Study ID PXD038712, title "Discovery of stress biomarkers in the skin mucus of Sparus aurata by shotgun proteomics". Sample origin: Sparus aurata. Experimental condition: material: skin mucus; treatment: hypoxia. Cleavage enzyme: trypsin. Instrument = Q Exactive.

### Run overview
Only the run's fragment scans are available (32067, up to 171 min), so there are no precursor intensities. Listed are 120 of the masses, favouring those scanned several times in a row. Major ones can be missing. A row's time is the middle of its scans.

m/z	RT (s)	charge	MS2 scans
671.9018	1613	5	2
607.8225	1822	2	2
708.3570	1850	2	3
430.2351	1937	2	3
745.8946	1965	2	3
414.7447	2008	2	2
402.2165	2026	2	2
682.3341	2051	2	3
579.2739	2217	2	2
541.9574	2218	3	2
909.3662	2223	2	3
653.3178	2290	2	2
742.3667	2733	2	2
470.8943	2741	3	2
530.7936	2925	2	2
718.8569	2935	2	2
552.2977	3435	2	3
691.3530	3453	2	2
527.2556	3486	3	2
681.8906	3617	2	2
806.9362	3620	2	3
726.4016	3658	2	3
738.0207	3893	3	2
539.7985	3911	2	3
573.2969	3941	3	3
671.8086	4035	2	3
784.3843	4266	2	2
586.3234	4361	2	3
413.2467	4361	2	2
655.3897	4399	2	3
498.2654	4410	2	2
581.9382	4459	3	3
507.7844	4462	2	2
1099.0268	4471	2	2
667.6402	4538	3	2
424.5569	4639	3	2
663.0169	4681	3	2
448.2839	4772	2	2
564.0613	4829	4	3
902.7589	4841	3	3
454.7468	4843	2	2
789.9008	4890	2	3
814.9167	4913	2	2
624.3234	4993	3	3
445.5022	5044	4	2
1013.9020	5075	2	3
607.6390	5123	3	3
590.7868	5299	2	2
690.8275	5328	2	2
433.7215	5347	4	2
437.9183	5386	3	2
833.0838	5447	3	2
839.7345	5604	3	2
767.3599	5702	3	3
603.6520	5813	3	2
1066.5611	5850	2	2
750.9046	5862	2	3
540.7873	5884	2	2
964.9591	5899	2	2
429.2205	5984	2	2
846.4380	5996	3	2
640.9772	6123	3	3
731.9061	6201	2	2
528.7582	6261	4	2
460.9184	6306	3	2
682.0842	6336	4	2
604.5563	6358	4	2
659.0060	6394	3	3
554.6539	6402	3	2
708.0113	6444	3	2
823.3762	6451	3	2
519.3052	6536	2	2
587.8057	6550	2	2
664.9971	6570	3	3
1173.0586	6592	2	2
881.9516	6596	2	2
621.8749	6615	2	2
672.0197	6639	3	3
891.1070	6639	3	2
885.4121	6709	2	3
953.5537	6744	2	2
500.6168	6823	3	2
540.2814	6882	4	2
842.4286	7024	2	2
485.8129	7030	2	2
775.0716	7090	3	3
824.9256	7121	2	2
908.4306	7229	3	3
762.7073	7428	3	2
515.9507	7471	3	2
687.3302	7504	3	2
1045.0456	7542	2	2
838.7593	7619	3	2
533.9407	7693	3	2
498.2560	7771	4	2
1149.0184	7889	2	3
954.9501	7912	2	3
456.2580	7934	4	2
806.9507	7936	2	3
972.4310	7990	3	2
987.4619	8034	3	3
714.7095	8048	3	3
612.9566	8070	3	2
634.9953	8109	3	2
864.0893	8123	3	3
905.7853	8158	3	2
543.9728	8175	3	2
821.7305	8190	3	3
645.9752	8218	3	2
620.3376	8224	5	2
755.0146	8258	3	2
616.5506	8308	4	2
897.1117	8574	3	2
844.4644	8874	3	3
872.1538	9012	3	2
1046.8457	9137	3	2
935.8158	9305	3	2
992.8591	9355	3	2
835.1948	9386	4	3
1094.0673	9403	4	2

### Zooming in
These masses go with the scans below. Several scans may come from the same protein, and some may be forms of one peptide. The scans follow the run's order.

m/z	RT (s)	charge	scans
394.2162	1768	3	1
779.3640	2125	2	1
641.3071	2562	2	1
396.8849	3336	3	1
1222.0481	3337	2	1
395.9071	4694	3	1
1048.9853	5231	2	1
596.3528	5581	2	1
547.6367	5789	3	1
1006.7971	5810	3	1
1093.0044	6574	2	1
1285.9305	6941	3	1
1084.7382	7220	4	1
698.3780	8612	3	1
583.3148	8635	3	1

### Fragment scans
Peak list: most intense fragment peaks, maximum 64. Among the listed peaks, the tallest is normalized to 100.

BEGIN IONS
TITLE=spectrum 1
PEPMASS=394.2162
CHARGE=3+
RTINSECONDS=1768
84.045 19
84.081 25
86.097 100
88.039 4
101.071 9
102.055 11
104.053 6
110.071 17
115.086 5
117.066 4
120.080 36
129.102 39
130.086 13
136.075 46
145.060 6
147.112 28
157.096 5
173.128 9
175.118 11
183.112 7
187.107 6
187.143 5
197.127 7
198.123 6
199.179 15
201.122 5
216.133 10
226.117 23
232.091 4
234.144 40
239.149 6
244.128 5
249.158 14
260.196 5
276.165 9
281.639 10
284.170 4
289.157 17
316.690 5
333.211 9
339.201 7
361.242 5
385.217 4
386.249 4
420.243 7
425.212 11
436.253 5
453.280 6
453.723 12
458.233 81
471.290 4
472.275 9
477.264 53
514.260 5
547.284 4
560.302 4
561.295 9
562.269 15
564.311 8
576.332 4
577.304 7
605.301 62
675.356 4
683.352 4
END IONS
Possible identities:
#1 VRSDFVGSVSK	very high, 99%
Protein: Caspase a (LOC115594230, A0A671UXN2)
Ion assignments: 84.081 = imm(K-NH3) | 88.039 = imm(D) | 120.080 = b2-NH3 2+ | 129.102 = y1-H2O | 130.086 = y1-NH3 | 147.112 = y1 | 216.133 = y2-H2O | 226.117 = int(VGS-H2O) | 234.144 = y2 | 239.149 = b2-NH3 | 244.128 = int(VGS) | 333.211 = y3 | 420.243 = y4 | 458.233 = b4 | 477.264 = y5 | 576.332 = y6 | 577.304 = a5 | 605.301 = b5

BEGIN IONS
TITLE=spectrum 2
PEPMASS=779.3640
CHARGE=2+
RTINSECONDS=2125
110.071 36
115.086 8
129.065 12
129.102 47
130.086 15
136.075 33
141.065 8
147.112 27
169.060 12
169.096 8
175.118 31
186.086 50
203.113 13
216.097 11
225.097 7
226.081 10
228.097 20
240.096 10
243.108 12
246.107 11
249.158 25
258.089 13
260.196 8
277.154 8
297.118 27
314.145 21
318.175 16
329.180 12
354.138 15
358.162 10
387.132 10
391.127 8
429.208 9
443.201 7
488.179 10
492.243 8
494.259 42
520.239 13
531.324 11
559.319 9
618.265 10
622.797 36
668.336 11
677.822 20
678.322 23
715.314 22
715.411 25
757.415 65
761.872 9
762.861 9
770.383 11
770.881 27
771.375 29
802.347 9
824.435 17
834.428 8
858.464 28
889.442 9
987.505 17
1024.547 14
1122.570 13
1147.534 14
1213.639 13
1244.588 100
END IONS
Possible identities:
#1 GQQPC(cam)ETPESAVVR	high, 90%
Protein: 2',5'-phosphodiesterase 12 (PDE12, A0A671XWA7)
Ion assignments: 169.060 = b2-NH3 | 175.118 = y1 | 186.086 = b2 | 258.089 = int(PC(cam)) | 297.118 = b3-NH3 | 314.145 = b3 | 387.132 = int(PC(cam)E) | 391.127 = int(C(cam)ET) | 488.179 = int(PC(cam)ET) | 494.259 = y9 2+ | 531.324 = y5 | 622.797 = y11 2+ | 677.822 = y12-H2O 2+ | 678.322 = y12-H2O 2+ iso1 | 757.415 = y7 | 858.464 = y8 | 987.505 = y9 | 1147.534 = y10 | 1244.588 = y11

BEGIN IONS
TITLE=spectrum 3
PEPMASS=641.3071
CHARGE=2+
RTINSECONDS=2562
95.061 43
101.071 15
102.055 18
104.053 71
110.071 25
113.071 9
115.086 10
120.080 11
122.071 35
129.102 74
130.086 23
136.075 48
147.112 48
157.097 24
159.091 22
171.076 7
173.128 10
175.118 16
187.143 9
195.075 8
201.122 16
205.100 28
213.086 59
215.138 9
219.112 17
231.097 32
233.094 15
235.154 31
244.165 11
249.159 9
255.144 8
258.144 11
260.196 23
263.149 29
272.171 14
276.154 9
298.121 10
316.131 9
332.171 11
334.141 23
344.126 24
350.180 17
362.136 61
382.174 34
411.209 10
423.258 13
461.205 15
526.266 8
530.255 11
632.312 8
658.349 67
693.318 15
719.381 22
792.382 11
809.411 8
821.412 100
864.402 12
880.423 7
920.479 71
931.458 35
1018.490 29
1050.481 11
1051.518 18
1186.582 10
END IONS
Possible identities:
#1 (ac)-STMVYPREEK	high, 90%
Protein: Kinesin light chain (klc1b, A0A671W9M0)
Ion assignments: 102.055 = a1 | 104.053 = imm(M) | 129.102 = y1-H2O | 130.086 = y1-NH3 | 136.075 = imm(Y) | 147.112 = y1 | 205.100 = int(TM-CO) | 213.086 = b2-H2O | 231.097 = b2 | 233.094 = int(TM) | 258.144 = y2-H2O | 276.154 = y2 | 334.141 = a3 | 344.126 = b3-H2O | 362.136 = b3 | 411.209 = y6 2+ | 461.205 = b4 | 526.266 = y8 2+ | 658.349 = y5 | 821.412 = y6 | 920.479 = y7 | 1051.518 = y8

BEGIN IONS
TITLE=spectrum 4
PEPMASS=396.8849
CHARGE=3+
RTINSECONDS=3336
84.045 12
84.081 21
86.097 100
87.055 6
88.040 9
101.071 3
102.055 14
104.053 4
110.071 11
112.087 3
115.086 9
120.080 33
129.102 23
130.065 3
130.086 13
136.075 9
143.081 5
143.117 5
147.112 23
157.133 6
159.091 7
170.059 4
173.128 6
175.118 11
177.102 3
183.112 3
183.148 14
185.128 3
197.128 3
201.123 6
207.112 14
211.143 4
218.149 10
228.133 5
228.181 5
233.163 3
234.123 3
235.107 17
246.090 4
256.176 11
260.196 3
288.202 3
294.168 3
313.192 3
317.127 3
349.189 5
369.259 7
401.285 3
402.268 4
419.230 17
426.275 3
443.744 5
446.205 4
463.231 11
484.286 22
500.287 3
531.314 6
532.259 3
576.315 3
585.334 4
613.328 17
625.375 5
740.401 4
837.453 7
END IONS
Possible identities:
#1 RVLDELNMAK	very high, 99%
Protein: Keratin, type I cytoskeletal 13-like (LOC115575999, A0A671WD09) (or a close relative)
Ion assignments: 84.045 = imm(E-H2O) | 84.081 = imm(K-NH3) | 86.097 = imm(L/I) | 87.055 = imm(N) | 88.040 = imm(D) | 102.055 = imm(E) | 104.053 = imm(M) | 112.087 = imm(R-NH3) | 120.080 = b2-NH3 2+ | 129.102 = y1-H2O | 130.086 = y1-NH3 | 147.112 = y1 | 201.123 = y2-NH3 | 218.149 = y2 | 228.133 = int(LN) | 228.181 = a2 | 246.090 = int(NM) | 256.176 = b2 | 317.127 = int(NMA) | 349.189 = y3 | 369.259 = b3 | 446.205 = y4-NH3 | 463.231 = y4 | 484.286 = b4 | 576.315 = y5 | 585.334 = a5 | 613.328 = b5

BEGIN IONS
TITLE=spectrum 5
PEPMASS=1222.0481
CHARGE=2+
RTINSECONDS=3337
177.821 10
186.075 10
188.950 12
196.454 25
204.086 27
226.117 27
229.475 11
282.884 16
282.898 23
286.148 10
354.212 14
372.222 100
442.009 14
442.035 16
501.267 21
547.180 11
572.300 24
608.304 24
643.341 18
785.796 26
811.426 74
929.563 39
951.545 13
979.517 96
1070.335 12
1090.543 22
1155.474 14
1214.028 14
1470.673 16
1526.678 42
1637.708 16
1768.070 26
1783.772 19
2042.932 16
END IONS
Possible identities:
#1 LGLSC(cam)EEQGSC(cam)DQPAPAAAEPQK	high, 90%
Protein: Caspase a (LOC115594230, A0A671UXN2)
Ion assignments: 226.117 = int(QP) | 354.212 = y3-H2O | 372.222 = y3 | 501.267 = y4 | 547.180 = int(C(cam)EEQ) | 572.300 = y5 | 643.341 = y6 | 811.426 = y8 | 979.517 = y10 | 1090.543 = y11-NH3 | 1526.678 = y15 | 1637.708 = y16-NH3 | 1783.772 = y17

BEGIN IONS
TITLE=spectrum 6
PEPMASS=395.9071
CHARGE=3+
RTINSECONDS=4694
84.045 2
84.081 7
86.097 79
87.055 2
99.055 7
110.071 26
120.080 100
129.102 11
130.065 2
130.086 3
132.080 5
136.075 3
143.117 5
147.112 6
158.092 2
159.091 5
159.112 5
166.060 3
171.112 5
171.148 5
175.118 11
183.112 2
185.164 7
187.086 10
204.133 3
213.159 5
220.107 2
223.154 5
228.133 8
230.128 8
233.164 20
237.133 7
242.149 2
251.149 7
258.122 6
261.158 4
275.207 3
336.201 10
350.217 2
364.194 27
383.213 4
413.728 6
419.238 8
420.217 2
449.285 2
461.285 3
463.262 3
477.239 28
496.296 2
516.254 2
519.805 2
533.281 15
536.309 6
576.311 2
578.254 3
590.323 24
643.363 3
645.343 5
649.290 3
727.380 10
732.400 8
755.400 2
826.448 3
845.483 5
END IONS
Possible identities:
#1 LGAVLGVDWKK	high, 90%
Protein: Caspase a (LOC115594230, A0A671UXN2)
Ion assignments: 84.081 = imm(K-NH3) | 86.097 = imm(L/I) | 129.102 = y1-H2O | 130.086 = y1-NH3 | 143.117 = a2 | 147.112 = y1 | 159.091 = imm(W) | 171.112 = b2 | 228.133 = int(GAV) | 242.149 = b3 | 275.207 = y2 | 461.285 = y3 | 576.311 = y4 | 732.400 = y6 | 845.483 = y7
Likely co-fragmented peptide: FLVVHLGGTSR, charge 3, m/z 395.89; its peaks: 175.118 = y1 | 261.158 = b2 | 420.217 = y4 | 477.239 = y5 | 590.323 = y6 | 727.380 = y7 | 826.448 = y8

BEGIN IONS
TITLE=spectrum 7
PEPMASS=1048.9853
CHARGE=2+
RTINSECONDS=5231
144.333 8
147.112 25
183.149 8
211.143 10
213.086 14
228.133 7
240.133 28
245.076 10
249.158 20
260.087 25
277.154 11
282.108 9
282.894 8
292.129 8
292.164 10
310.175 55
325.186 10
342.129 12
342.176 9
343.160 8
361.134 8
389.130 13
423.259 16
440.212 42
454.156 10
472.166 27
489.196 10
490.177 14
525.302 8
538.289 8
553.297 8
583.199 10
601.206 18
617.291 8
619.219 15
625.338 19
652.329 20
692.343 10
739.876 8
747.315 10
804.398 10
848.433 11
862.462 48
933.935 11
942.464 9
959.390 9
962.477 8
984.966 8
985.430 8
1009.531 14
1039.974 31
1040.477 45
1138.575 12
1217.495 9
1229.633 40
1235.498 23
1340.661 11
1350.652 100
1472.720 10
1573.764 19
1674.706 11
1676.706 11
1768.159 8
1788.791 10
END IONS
Possible identities:
#1 ETSGDEKPDEFPINDIYK	very high, 99%
Protein: Caspase a (LOC115594230, A0A671UXN2)
Ion assignments: 147.112 = y1 | 183.149 = int(PI-CO) | 211.143 = int(PI) | 213.086 = b2-H2O | 228.133 = int(IN) | 245.076 = int(DE) | 249.158 = int(IY-CO) | 260.087 = int(SGD) | 277.154 = int(IY) | 292.164 = y2-H2O | 310.175 = y2 | 325.186 = int(PIN) | 342.129 = int(PDE) | 343.160 = int(IND) | 361.134 = int(TSGD) | 389.130 = int(SGDE) | 423.259 = y3 | 440.212 = int(PIND) | 472.166 = b5-H2O | 489.196 = int(PDEF) | 490.177 = b5 | 538.289 = y4 | 553.297 = int(PINDI) | 601.206 = b6-H2O | 619.219 = b6 | 652.329 = y5 | 739.876 = y12 2+ | 747.315 = b7 | 804.398 = y13 2+ | 862.462 = y7 | 933.935 = y16 2+ | 959.390 = b9 | 1009.531 = y8 | 1039.974 = precursor-H2O 2+ | 1040.477 = precursor-NH3 2+ | 1138.575 = y9 | 1217.495 = b11-H2O | 1235.498 = b11 | 1350.652 = y11 | 1674.706 = b15

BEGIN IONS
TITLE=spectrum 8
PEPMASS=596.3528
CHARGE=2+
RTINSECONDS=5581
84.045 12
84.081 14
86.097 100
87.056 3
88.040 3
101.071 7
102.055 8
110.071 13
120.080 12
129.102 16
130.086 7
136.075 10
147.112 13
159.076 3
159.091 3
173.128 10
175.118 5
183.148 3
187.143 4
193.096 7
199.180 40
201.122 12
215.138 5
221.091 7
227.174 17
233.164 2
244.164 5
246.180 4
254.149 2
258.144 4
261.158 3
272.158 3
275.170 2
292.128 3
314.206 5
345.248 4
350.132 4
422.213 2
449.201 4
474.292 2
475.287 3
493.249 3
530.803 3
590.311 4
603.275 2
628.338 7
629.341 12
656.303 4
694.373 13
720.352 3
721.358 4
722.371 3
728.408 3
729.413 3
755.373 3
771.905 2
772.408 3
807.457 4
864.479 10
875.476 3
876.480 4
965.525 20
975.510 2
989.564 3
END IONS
Possible identities:
#1 LLTGLGYEVVK	very high, 99%
Protein: Caspase a (LOC115594230, A0A671UXN2)
Ion assignments: 84.045 = imm(E-H2O) | 84.081 = imm(K-NH3) | 86.097 = imm(L/I) | 102.055 = imm(E) | 129.102 = y1-H2O | 130.086 = y1-NH3 | 136.075 = imm(Y) | 147.112 = y1 | 159.076 = int(TG) | 187.143 = int(LT-CO) | 193.096 = int(GY-CO) | 199.180 = a2 | 215.138 = int(LT) | 221.091 = int(GY) | 227.174 = b2 | 246.180 = y2 | 254.149 = int(LTG-H2O) | 272.158 = int(LTG) | 345.248 = y3 | 350.132 = int(GYE) | 449.201 = int(GYEV) | 474.292 = y4 | 530.803 = y10-H2O 2+ | 694.373 = y6 | 807.457 = y7 | 864.479 = y8 | 965.525 = y9

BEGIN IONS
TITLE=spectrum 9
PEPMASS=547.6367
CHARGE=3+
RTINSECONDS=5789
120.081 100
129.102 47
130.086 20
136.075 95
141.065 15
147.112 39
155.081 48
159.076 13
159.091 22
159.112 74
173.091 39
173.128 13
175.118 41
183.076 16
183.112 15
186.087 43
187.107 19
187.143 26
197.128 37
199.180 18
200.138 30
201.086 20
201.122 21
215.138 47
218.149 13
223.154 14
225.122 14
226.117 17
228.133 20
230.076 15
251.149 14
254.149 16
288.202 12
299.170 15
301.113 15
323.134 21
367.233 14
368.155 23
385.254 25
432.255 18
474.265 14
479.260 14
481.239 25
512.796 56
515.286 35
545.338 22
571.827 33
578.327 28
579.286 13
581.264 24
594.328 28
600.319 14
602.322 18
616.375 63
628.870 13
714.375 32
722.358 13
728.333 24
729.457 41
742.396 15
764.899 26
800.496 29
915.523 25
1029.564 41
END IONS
Possible identities:
#1 EAANLLNDALAIREK	very high, 99%
Protein: a variant or close relative of Kinesin light chain (klc1b, A0A671W9M0)
Ion assignments: 129.102 = y1-H2O | 130.086 = y1-NH3 | 147.112 = y1 | 173.091 = a2 | 183.076 = b2-H2O | 201.086 = b2 | 299.170 = int(ANL) | 301.113 = int(NDA) | 368.155 = b4-H2O | 432.255 = y3 | 481.239 = b5-H2O | 515.286 = y9 2+ | 545.338 = y4 | 571.827 = y10 2+ | 594.328 = b6-H2O | 616.375 = y5 | 729.457 = y6 | 800.496 = y7 | 915.523 = y8 | 1029.564 = y9

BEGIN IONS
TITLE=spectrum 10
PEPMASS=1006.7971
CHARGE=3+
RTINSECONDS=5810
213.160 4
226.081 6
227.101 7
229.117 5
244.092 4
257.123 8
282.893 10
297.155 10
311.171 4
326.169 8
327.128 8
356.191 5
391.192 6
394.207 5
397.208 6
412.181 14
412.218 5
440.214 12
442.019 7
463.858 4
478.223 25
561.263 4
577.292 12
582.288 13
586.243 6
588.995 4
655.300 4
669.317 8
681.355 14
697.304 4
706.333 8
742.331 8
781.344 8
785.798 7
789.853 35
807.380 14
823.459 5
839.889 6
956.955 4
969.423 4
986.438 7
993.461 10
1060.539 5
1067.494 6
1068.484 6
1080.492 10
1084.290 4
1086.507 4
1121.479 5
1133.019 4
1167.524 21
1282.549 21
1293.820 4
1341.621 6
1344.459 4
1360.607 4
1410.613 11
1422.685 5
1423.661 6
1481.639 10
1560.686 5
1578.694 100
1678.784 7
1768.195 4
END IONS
Possible identities:
#1 ENTINTSPEVAGQVPAQDSSWTEVSSER	high, 90%
Protein: 2',5'-phosphodiesterase 12 (PDE12, A0A671XWA7)
Ion assignments: 226.081 = b2-H2O | 227.101 = int(PE) | 229.117 = int(EV) | 244.092 = b2 | 257.123 = int(AGQ) | 297.155 = int(PAQ) | 326.169 = int(PEV) | 327.128 = b3-H2O | 356.191 = int(VAGQ) | 391.192 = y3 | 397.208 = int(PEVA) | 412.181 = int(PAQD) | 440.214 = b4-H2O | 478.223 = y4 | 577.292 = y5 | 582.288 = int(PEVAGQ) | 586.243 = int(PAQDSS) | 655.300 = b6-H2O | 706.333 = y6 | 742.331 = b7-H2O | 781.344 = y14-NH3 2+ | 789.853 = y14 2+ | 807.380 = y7 | 986.438 = b9 | 993.461 = y8 | 1067.494 = b10-H2O | 1068.484 = b10-NH3 | 1080.492 = y9 | 1167.524 = y10 | 1282.549 = y11 | 1341.621 = b13 | 1410.613 = y12 | 1422.685 = b14-H2O | 1423.661 = b14-NH3 | 1481.639 = y13 | 1560.686 = y14-H2O | 1578.694 = y14

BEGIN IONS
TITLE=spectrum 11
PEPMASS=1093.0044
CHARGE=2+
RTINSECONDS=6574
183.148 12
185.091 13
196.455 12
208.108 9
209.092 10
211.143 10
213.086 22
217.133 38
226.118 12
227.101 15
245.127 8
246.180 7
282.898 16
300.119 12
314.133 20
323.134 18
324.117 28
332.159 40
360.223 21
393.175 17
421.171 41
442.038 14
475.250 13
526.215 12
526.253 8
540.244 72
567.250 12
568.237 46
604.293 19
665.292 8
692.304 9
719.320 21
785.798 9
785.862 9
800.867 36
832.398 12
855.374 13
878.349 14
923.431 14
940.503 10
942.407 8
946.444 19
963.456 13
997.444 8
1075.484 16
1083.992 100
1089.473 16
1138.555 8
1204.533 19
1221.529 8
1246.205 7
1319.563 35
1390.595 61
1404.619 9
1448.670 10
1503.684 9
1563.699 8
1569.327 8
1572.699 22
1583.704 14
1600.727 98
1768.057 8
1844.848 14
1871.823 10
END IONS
Possible identities:
#1 QPDPFPLADEENLDEDNVK	very high, 99%
Protein: a variant or close relative of Caspase a (LOC115594230, A0A671UXN2)
Ion assignments: 183.148 = int(PL-CO) | 185.091 = int(PD-CO) | 208.108 = b2-H2O | 209.092 = b2-NH3 | 211.143 = int(PL) | 213.086 = int(PD) | 217.133 = int(PF-CO) | 226.118 = b2 | 245.127 = int(PF) | 246.180 = y2 | 323.134 = b3-H2O | 324.117 = b3-NH3 | 360.223 = y3 | 421.171 = b4-NH3 | 475.250 = y4 | 526.253 = int(PLADE) | 567.250 = b5-H2O | 568.237 = b5-NH3 | 604.293 = y5 | 665.292 = b6-NH3 | 719.320 = y6 | 800.867 = y14 2+ | 832.398 = y7 | 946.444 = y8 | 963.456 = b9-H2O | 1075.484 = y9 | 1083.992 = precursor-H2O 2+ | 1204.533 = y10 | 1221.529 = b11-H2O | 1319.563 = y11 | 1390.595 = y12 | 1448.670 = b13-H2O | 1503.684 = y13 | 1563.699 = b14-H2O | 1583.704 = y14-NH3 | 1600.727 = y14 | 1844.848 = y16

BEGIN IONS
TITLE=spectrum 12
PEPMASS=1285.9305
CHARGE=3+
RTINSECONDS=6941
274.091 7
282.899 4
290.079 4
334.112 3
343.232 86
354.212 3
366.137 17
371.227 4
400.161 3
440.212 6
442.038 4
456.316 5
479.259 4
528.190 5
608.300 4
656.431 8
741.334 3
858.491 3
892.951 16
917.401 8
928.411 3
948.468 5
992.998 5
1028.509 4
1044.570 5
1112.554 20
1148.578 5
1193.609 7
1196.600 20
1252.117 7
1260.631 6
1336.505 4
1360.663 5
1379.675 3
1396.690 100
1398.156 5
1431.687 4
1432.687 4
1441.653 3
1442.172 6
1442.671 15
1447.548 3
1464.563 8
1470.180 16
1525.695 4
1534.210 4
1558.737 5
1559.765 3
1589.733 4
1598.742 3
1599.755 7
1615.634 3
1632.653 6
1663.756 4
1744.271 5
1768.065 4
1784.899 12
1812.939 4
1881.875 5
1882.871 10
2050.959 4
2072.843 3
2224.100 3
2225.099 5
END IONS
Possible identities:
#1 LGLSC(cam)EEQGSC(cam)DQPAPAAAEPQKEEEWSDSLIPVK	very high, 99%
Protein: Caspase a (LOC115594230, A0A671UXN2)
Ion assignments: 290.079 = int(C(cam)E) | 343.232 = y3 | 354.212 = int(PQK) | 371.227 = b4 | 440.212 = int(PAAAE) | 456.316 = y4 | 479.259 = int(PAPAAA) | 656.431 = y6 | 741.334 = int(PQKEEE) | 858.491 = y8 | 892.951 = y15 2+ | 917.401 = b8 | 948.468 = y16-H2O 2+ | 992.998 = y17 2+ | 1028.509 = y18 2+ | 1044.570 = y9 | 1112.554 = y20 2+ | 1196.600 = y22 2+ | 1252.117 = y23-NH3 2+ | 1260.631 = y23 2+ | 1336.505 = b12 | 1398.156 = y25 2+ | 1431.687 = y12 | 1432.687 = y12 iso1 | 1447.548 = b13-NH3 | 1464.563 = b13 | 1470.180 = y27 2+ | 1525.695 = y28-NH3 2+ | 1534.210 = y28 2+ | 1589.733 = y29-H2O 2+ | 1598.742 = y29 2+ | 1615.634 = b15-NH3 | 1632.653 = b15 | 1784.899 = y15 | 2224.100 = y20 | 2225.099 = y20 iso1

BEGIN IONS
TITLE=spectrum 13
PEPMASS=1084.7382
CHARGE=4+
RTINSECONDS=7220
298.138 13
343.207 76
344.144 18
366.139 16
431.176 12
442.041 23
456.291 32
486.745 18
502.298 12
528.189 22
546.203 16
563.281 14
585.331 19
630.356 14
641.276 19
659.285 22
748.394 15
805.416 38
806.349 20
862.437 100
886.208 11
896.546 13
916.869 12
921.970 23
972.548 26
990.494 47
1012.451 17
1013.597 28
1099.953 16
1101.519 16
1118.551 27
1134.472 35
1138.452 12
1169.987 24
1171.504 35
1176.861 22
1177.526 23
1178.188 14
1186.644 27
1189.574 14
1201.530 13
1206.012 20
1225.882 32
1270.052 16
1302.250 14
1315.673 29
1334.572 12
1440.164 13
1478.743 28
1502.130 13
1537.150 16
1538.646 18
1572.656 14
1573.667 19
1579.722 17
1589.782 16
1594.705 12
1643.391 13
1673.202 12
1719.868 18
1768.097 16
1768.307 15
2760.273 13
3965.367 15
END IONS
Possible identities:
#1 DSLDDLFPNDEEEHGQGMQHQHNSAAVAAAQQGGYEIPAR isolated at M+3	high, 85%
Protein: Kinesin light chain (klc1b, A0A671W9M0)
Ion assignments: 298.138 = b3-H2O | 343.207 = y3 | 344.144 = int(LDD) | 431.176 = b4 | 456.291 = y4 | 486.745 = y9-H2O 2+ | 528.189 = b5-H2O | 546.203 = b5 | 585.331 = y5 | 641.276 = b6-H2O | 659.285 = b6 | 748.394 = y6 | 805.416 = y7 | 806.349 = b7 | 862.437 = y8 | 990.494 = y9 | 1101.519 = y10-NH3 | 1118.551 = y10 | 1537.150 = b28 2+ | 1572.656 = b29 2+

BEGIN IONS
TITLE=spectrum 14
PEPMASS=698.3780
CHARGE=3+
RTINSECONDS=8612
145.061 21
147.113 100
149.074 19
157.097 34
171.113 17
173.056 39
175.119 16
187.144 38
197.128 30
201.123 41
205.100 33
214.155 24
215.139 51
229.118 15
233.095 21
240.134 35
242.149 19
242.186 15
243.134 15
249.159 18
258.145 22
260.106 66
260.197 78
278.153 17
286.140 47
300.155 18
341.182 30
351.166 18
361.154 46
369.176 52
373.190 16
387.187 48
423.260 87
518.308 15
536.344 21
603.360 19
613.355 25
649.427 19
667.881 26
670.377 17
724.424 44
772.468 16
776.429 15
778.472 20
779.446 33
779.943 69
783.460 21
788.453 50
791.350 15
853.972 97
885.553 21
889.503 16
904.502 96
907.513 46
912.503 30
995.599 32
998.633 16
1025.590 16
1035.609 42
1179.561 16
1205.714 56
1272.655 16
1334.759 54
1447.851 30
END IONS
Possible identities:
#1 GDLTMQIEGLKEELIYLK	very high, 99%
Protein: Keratin, type I cytoskeletal 13-like (LOC115575999, A0A671WD09) (or a close relative)
Ion assignments: 145.061 = a2 | 147.113 = y1 | 171.113 = int(GL) | 173.056 = b2 | 187.144 = int(LT-CO) | 197.128 = int(LT-H2O) | 201.123 = int(DL-CO) | 205.100 = int(TM-CO) | 214.155 = int(QI-CO) | 215.139 = int(LT) | 229.118 = int(DL) | 233.095 = int(TM) | 242.149 = int(QI) | 242.186 = y2-H2O | 243.134 = int(IE) | 258.145 = a3 | 260.106 = int(MQ) | 260.197 = y2 | 286.140 = b3 | 300.155 = int(IEG) | 361.154 = int(TMQ) | 369.176 = b4-H2O | 373.190 = int(MQI) | 387.187 = b4 | 423.260 = y3 | 518.308 = y8 2+ | 536.344 = y4 | 603.360 = y10 2+ | 649.427 = y5 | 667.881 = y11 2+ | 724.424 = y12 2+ | 778.472 = y6 | 779.446 = y13-H2O 2+ | 779.943 = y13-NH3 2+ | 788.453 = y13 2+ | 853.972 = y14 2+ | 889.503 = y7-H2O | 904.502 = y15 2+ | 907.513 = y7 | 1035.609 = y8 | 1205.714 = y10 | 1334.759 = y11 | 1447.851 = y12

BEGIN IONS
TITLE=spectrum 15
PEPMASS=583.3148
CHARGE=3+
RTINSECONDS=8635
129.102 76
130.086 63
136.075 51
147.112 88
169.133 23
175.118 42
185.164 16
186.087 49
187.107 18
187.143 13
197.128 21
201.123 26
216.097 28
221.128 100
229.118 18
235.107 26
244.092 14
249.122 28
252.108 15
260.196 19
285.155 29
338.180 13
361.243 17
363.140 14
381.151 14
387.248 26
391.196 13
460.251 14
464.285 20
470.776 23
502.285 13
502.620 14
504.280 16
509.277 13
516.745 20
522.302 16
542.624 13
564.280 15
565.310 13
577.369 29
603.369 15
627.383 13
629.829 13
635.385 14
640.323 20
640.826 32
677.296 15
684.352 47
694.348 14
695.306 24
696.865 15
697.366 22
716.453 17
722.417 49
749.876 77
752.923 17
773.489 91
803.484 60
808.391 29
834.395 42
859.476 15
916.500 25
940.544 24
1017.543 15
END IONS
Possible identities:
#1 NEHNSILHSLLETIK	very high, 99%
Protein: Kinesin light chain (klc1b, A0A671W9M0)
Ion assignments: 129.102 = y1-H2O | 130.086 = y1-NH3 | 147.112 = y1 | 216.097 = a2 | 244.092 = b2 | 260.196 = y2 | 361.243 = y3 | 363.140 = b3-H2O | 381.151 = b3 | 470.776 = y8 2+ | 502.285 = y13 3+ | 502.620 = y13 3+ iso1 | 516.745 = b9 2+ | 564.280 = b10-H2O 2+ | 603.369 = y5 | 629.829 = b11 2+ | 677.296 = b6-H2O | 694.348 = b12 2+ | 695.306 = b6 | 716.453 = y6 | 752.923 = y13 2+ | 803.484 = y7 | 808.391 = b7 | 940.544 = y8
Likely co-fragmented peptide: KFDLSQDVIDFTGHSLALYR, charge 4, m/z 582.05; its peaks: 175.118 = y1 | 338.180 = y2 | 391.196 = b3 | 504.280 = b4 | 522.302 = y4 | 635.385 = y5 | 722.417 = y6 | 834.395 = b7 | 859.476 = y7 | 916.500 = y8 | 1017.543 = y9

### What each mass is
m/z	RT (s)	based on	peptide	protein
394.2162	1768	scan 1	VRSDFVGSVSK	Caspase a (A0A671UXN2)
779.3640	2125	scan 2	GQQPC(cam)ETPESAVVR	PDE12
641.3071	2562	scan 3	(ac)-STMVYPREEK	klc1b
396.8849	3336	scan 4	RVLDELNMAK	Keratin, type I cytoskeletal 13-like (A0A671WD09) (or a close relative)
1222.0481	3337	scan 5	LGLSC(cam)EEQGSC(cam)DQPAPAAAEPQK	Caspase a (A0A671UXN2)
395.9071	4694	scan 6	LGAVLGVDWKK	Caspase a (A0A671UXN2)
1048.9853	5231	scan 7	ETSGDEKPDEFPINDIYK	Caspase a (A0A671UXN2)
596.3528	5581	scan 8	LLTGLGYEVVK	Caspase a (A0A671UXN2)
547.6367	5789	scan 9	EAANLLNDALAIREK	a variant or close relative of klc1b
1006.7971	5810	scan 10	ENTINTSPEVAGQVPAQDSSWTEVSSER	PDE12
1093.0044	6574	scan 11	QPDPFPLADEENLDEDNVK	a variant or close relative of Caspase a (A0A671UXN2)
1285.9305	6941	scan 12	LGLSC(cam)EEQGSC(cam)DQPAPAAAEPQKEEEWSDSLIPVK	Caspase a (A0A671UXN2)
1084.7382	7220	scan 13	DSLDDLFPNDEEEHGQGMQHQHNSAAVAAAQQGGYEIPAR isolated at M+3	klc1b
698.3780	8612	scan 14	GDLTMQIEGLKEELIYLK	Keratin, type I cytoskeletal 13-like (A0A671WD09) (or a close relative)
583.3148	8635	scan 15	NEHNSILHSLLETIK	klc1b

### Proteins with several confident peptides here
- Scans 1, 5, 6, 7, 8, 11 and 12: 7 peptides of Caspase a (LOC115594230, A0A671UXN2) or of its close relatives.
- Scans 2 and 10: 2 peptides of 2',5'-phosphodiesterase 12 (PDE12, A0A671XWA7). These scans cover residues 95-108 and 184-211 of its 591 residues.
- Scans 3, 9, 13 and 15: 4 peptides of Kinesin light chain (klc1b, A0A671W9M0) or of its close relatives.
- Scans 4 and 14: 2 peptides of Keratin, type I cytoskeletal 13-like (LOC115575999, A0A671WD09). These scans cover residues 194-221 of its 444 residues.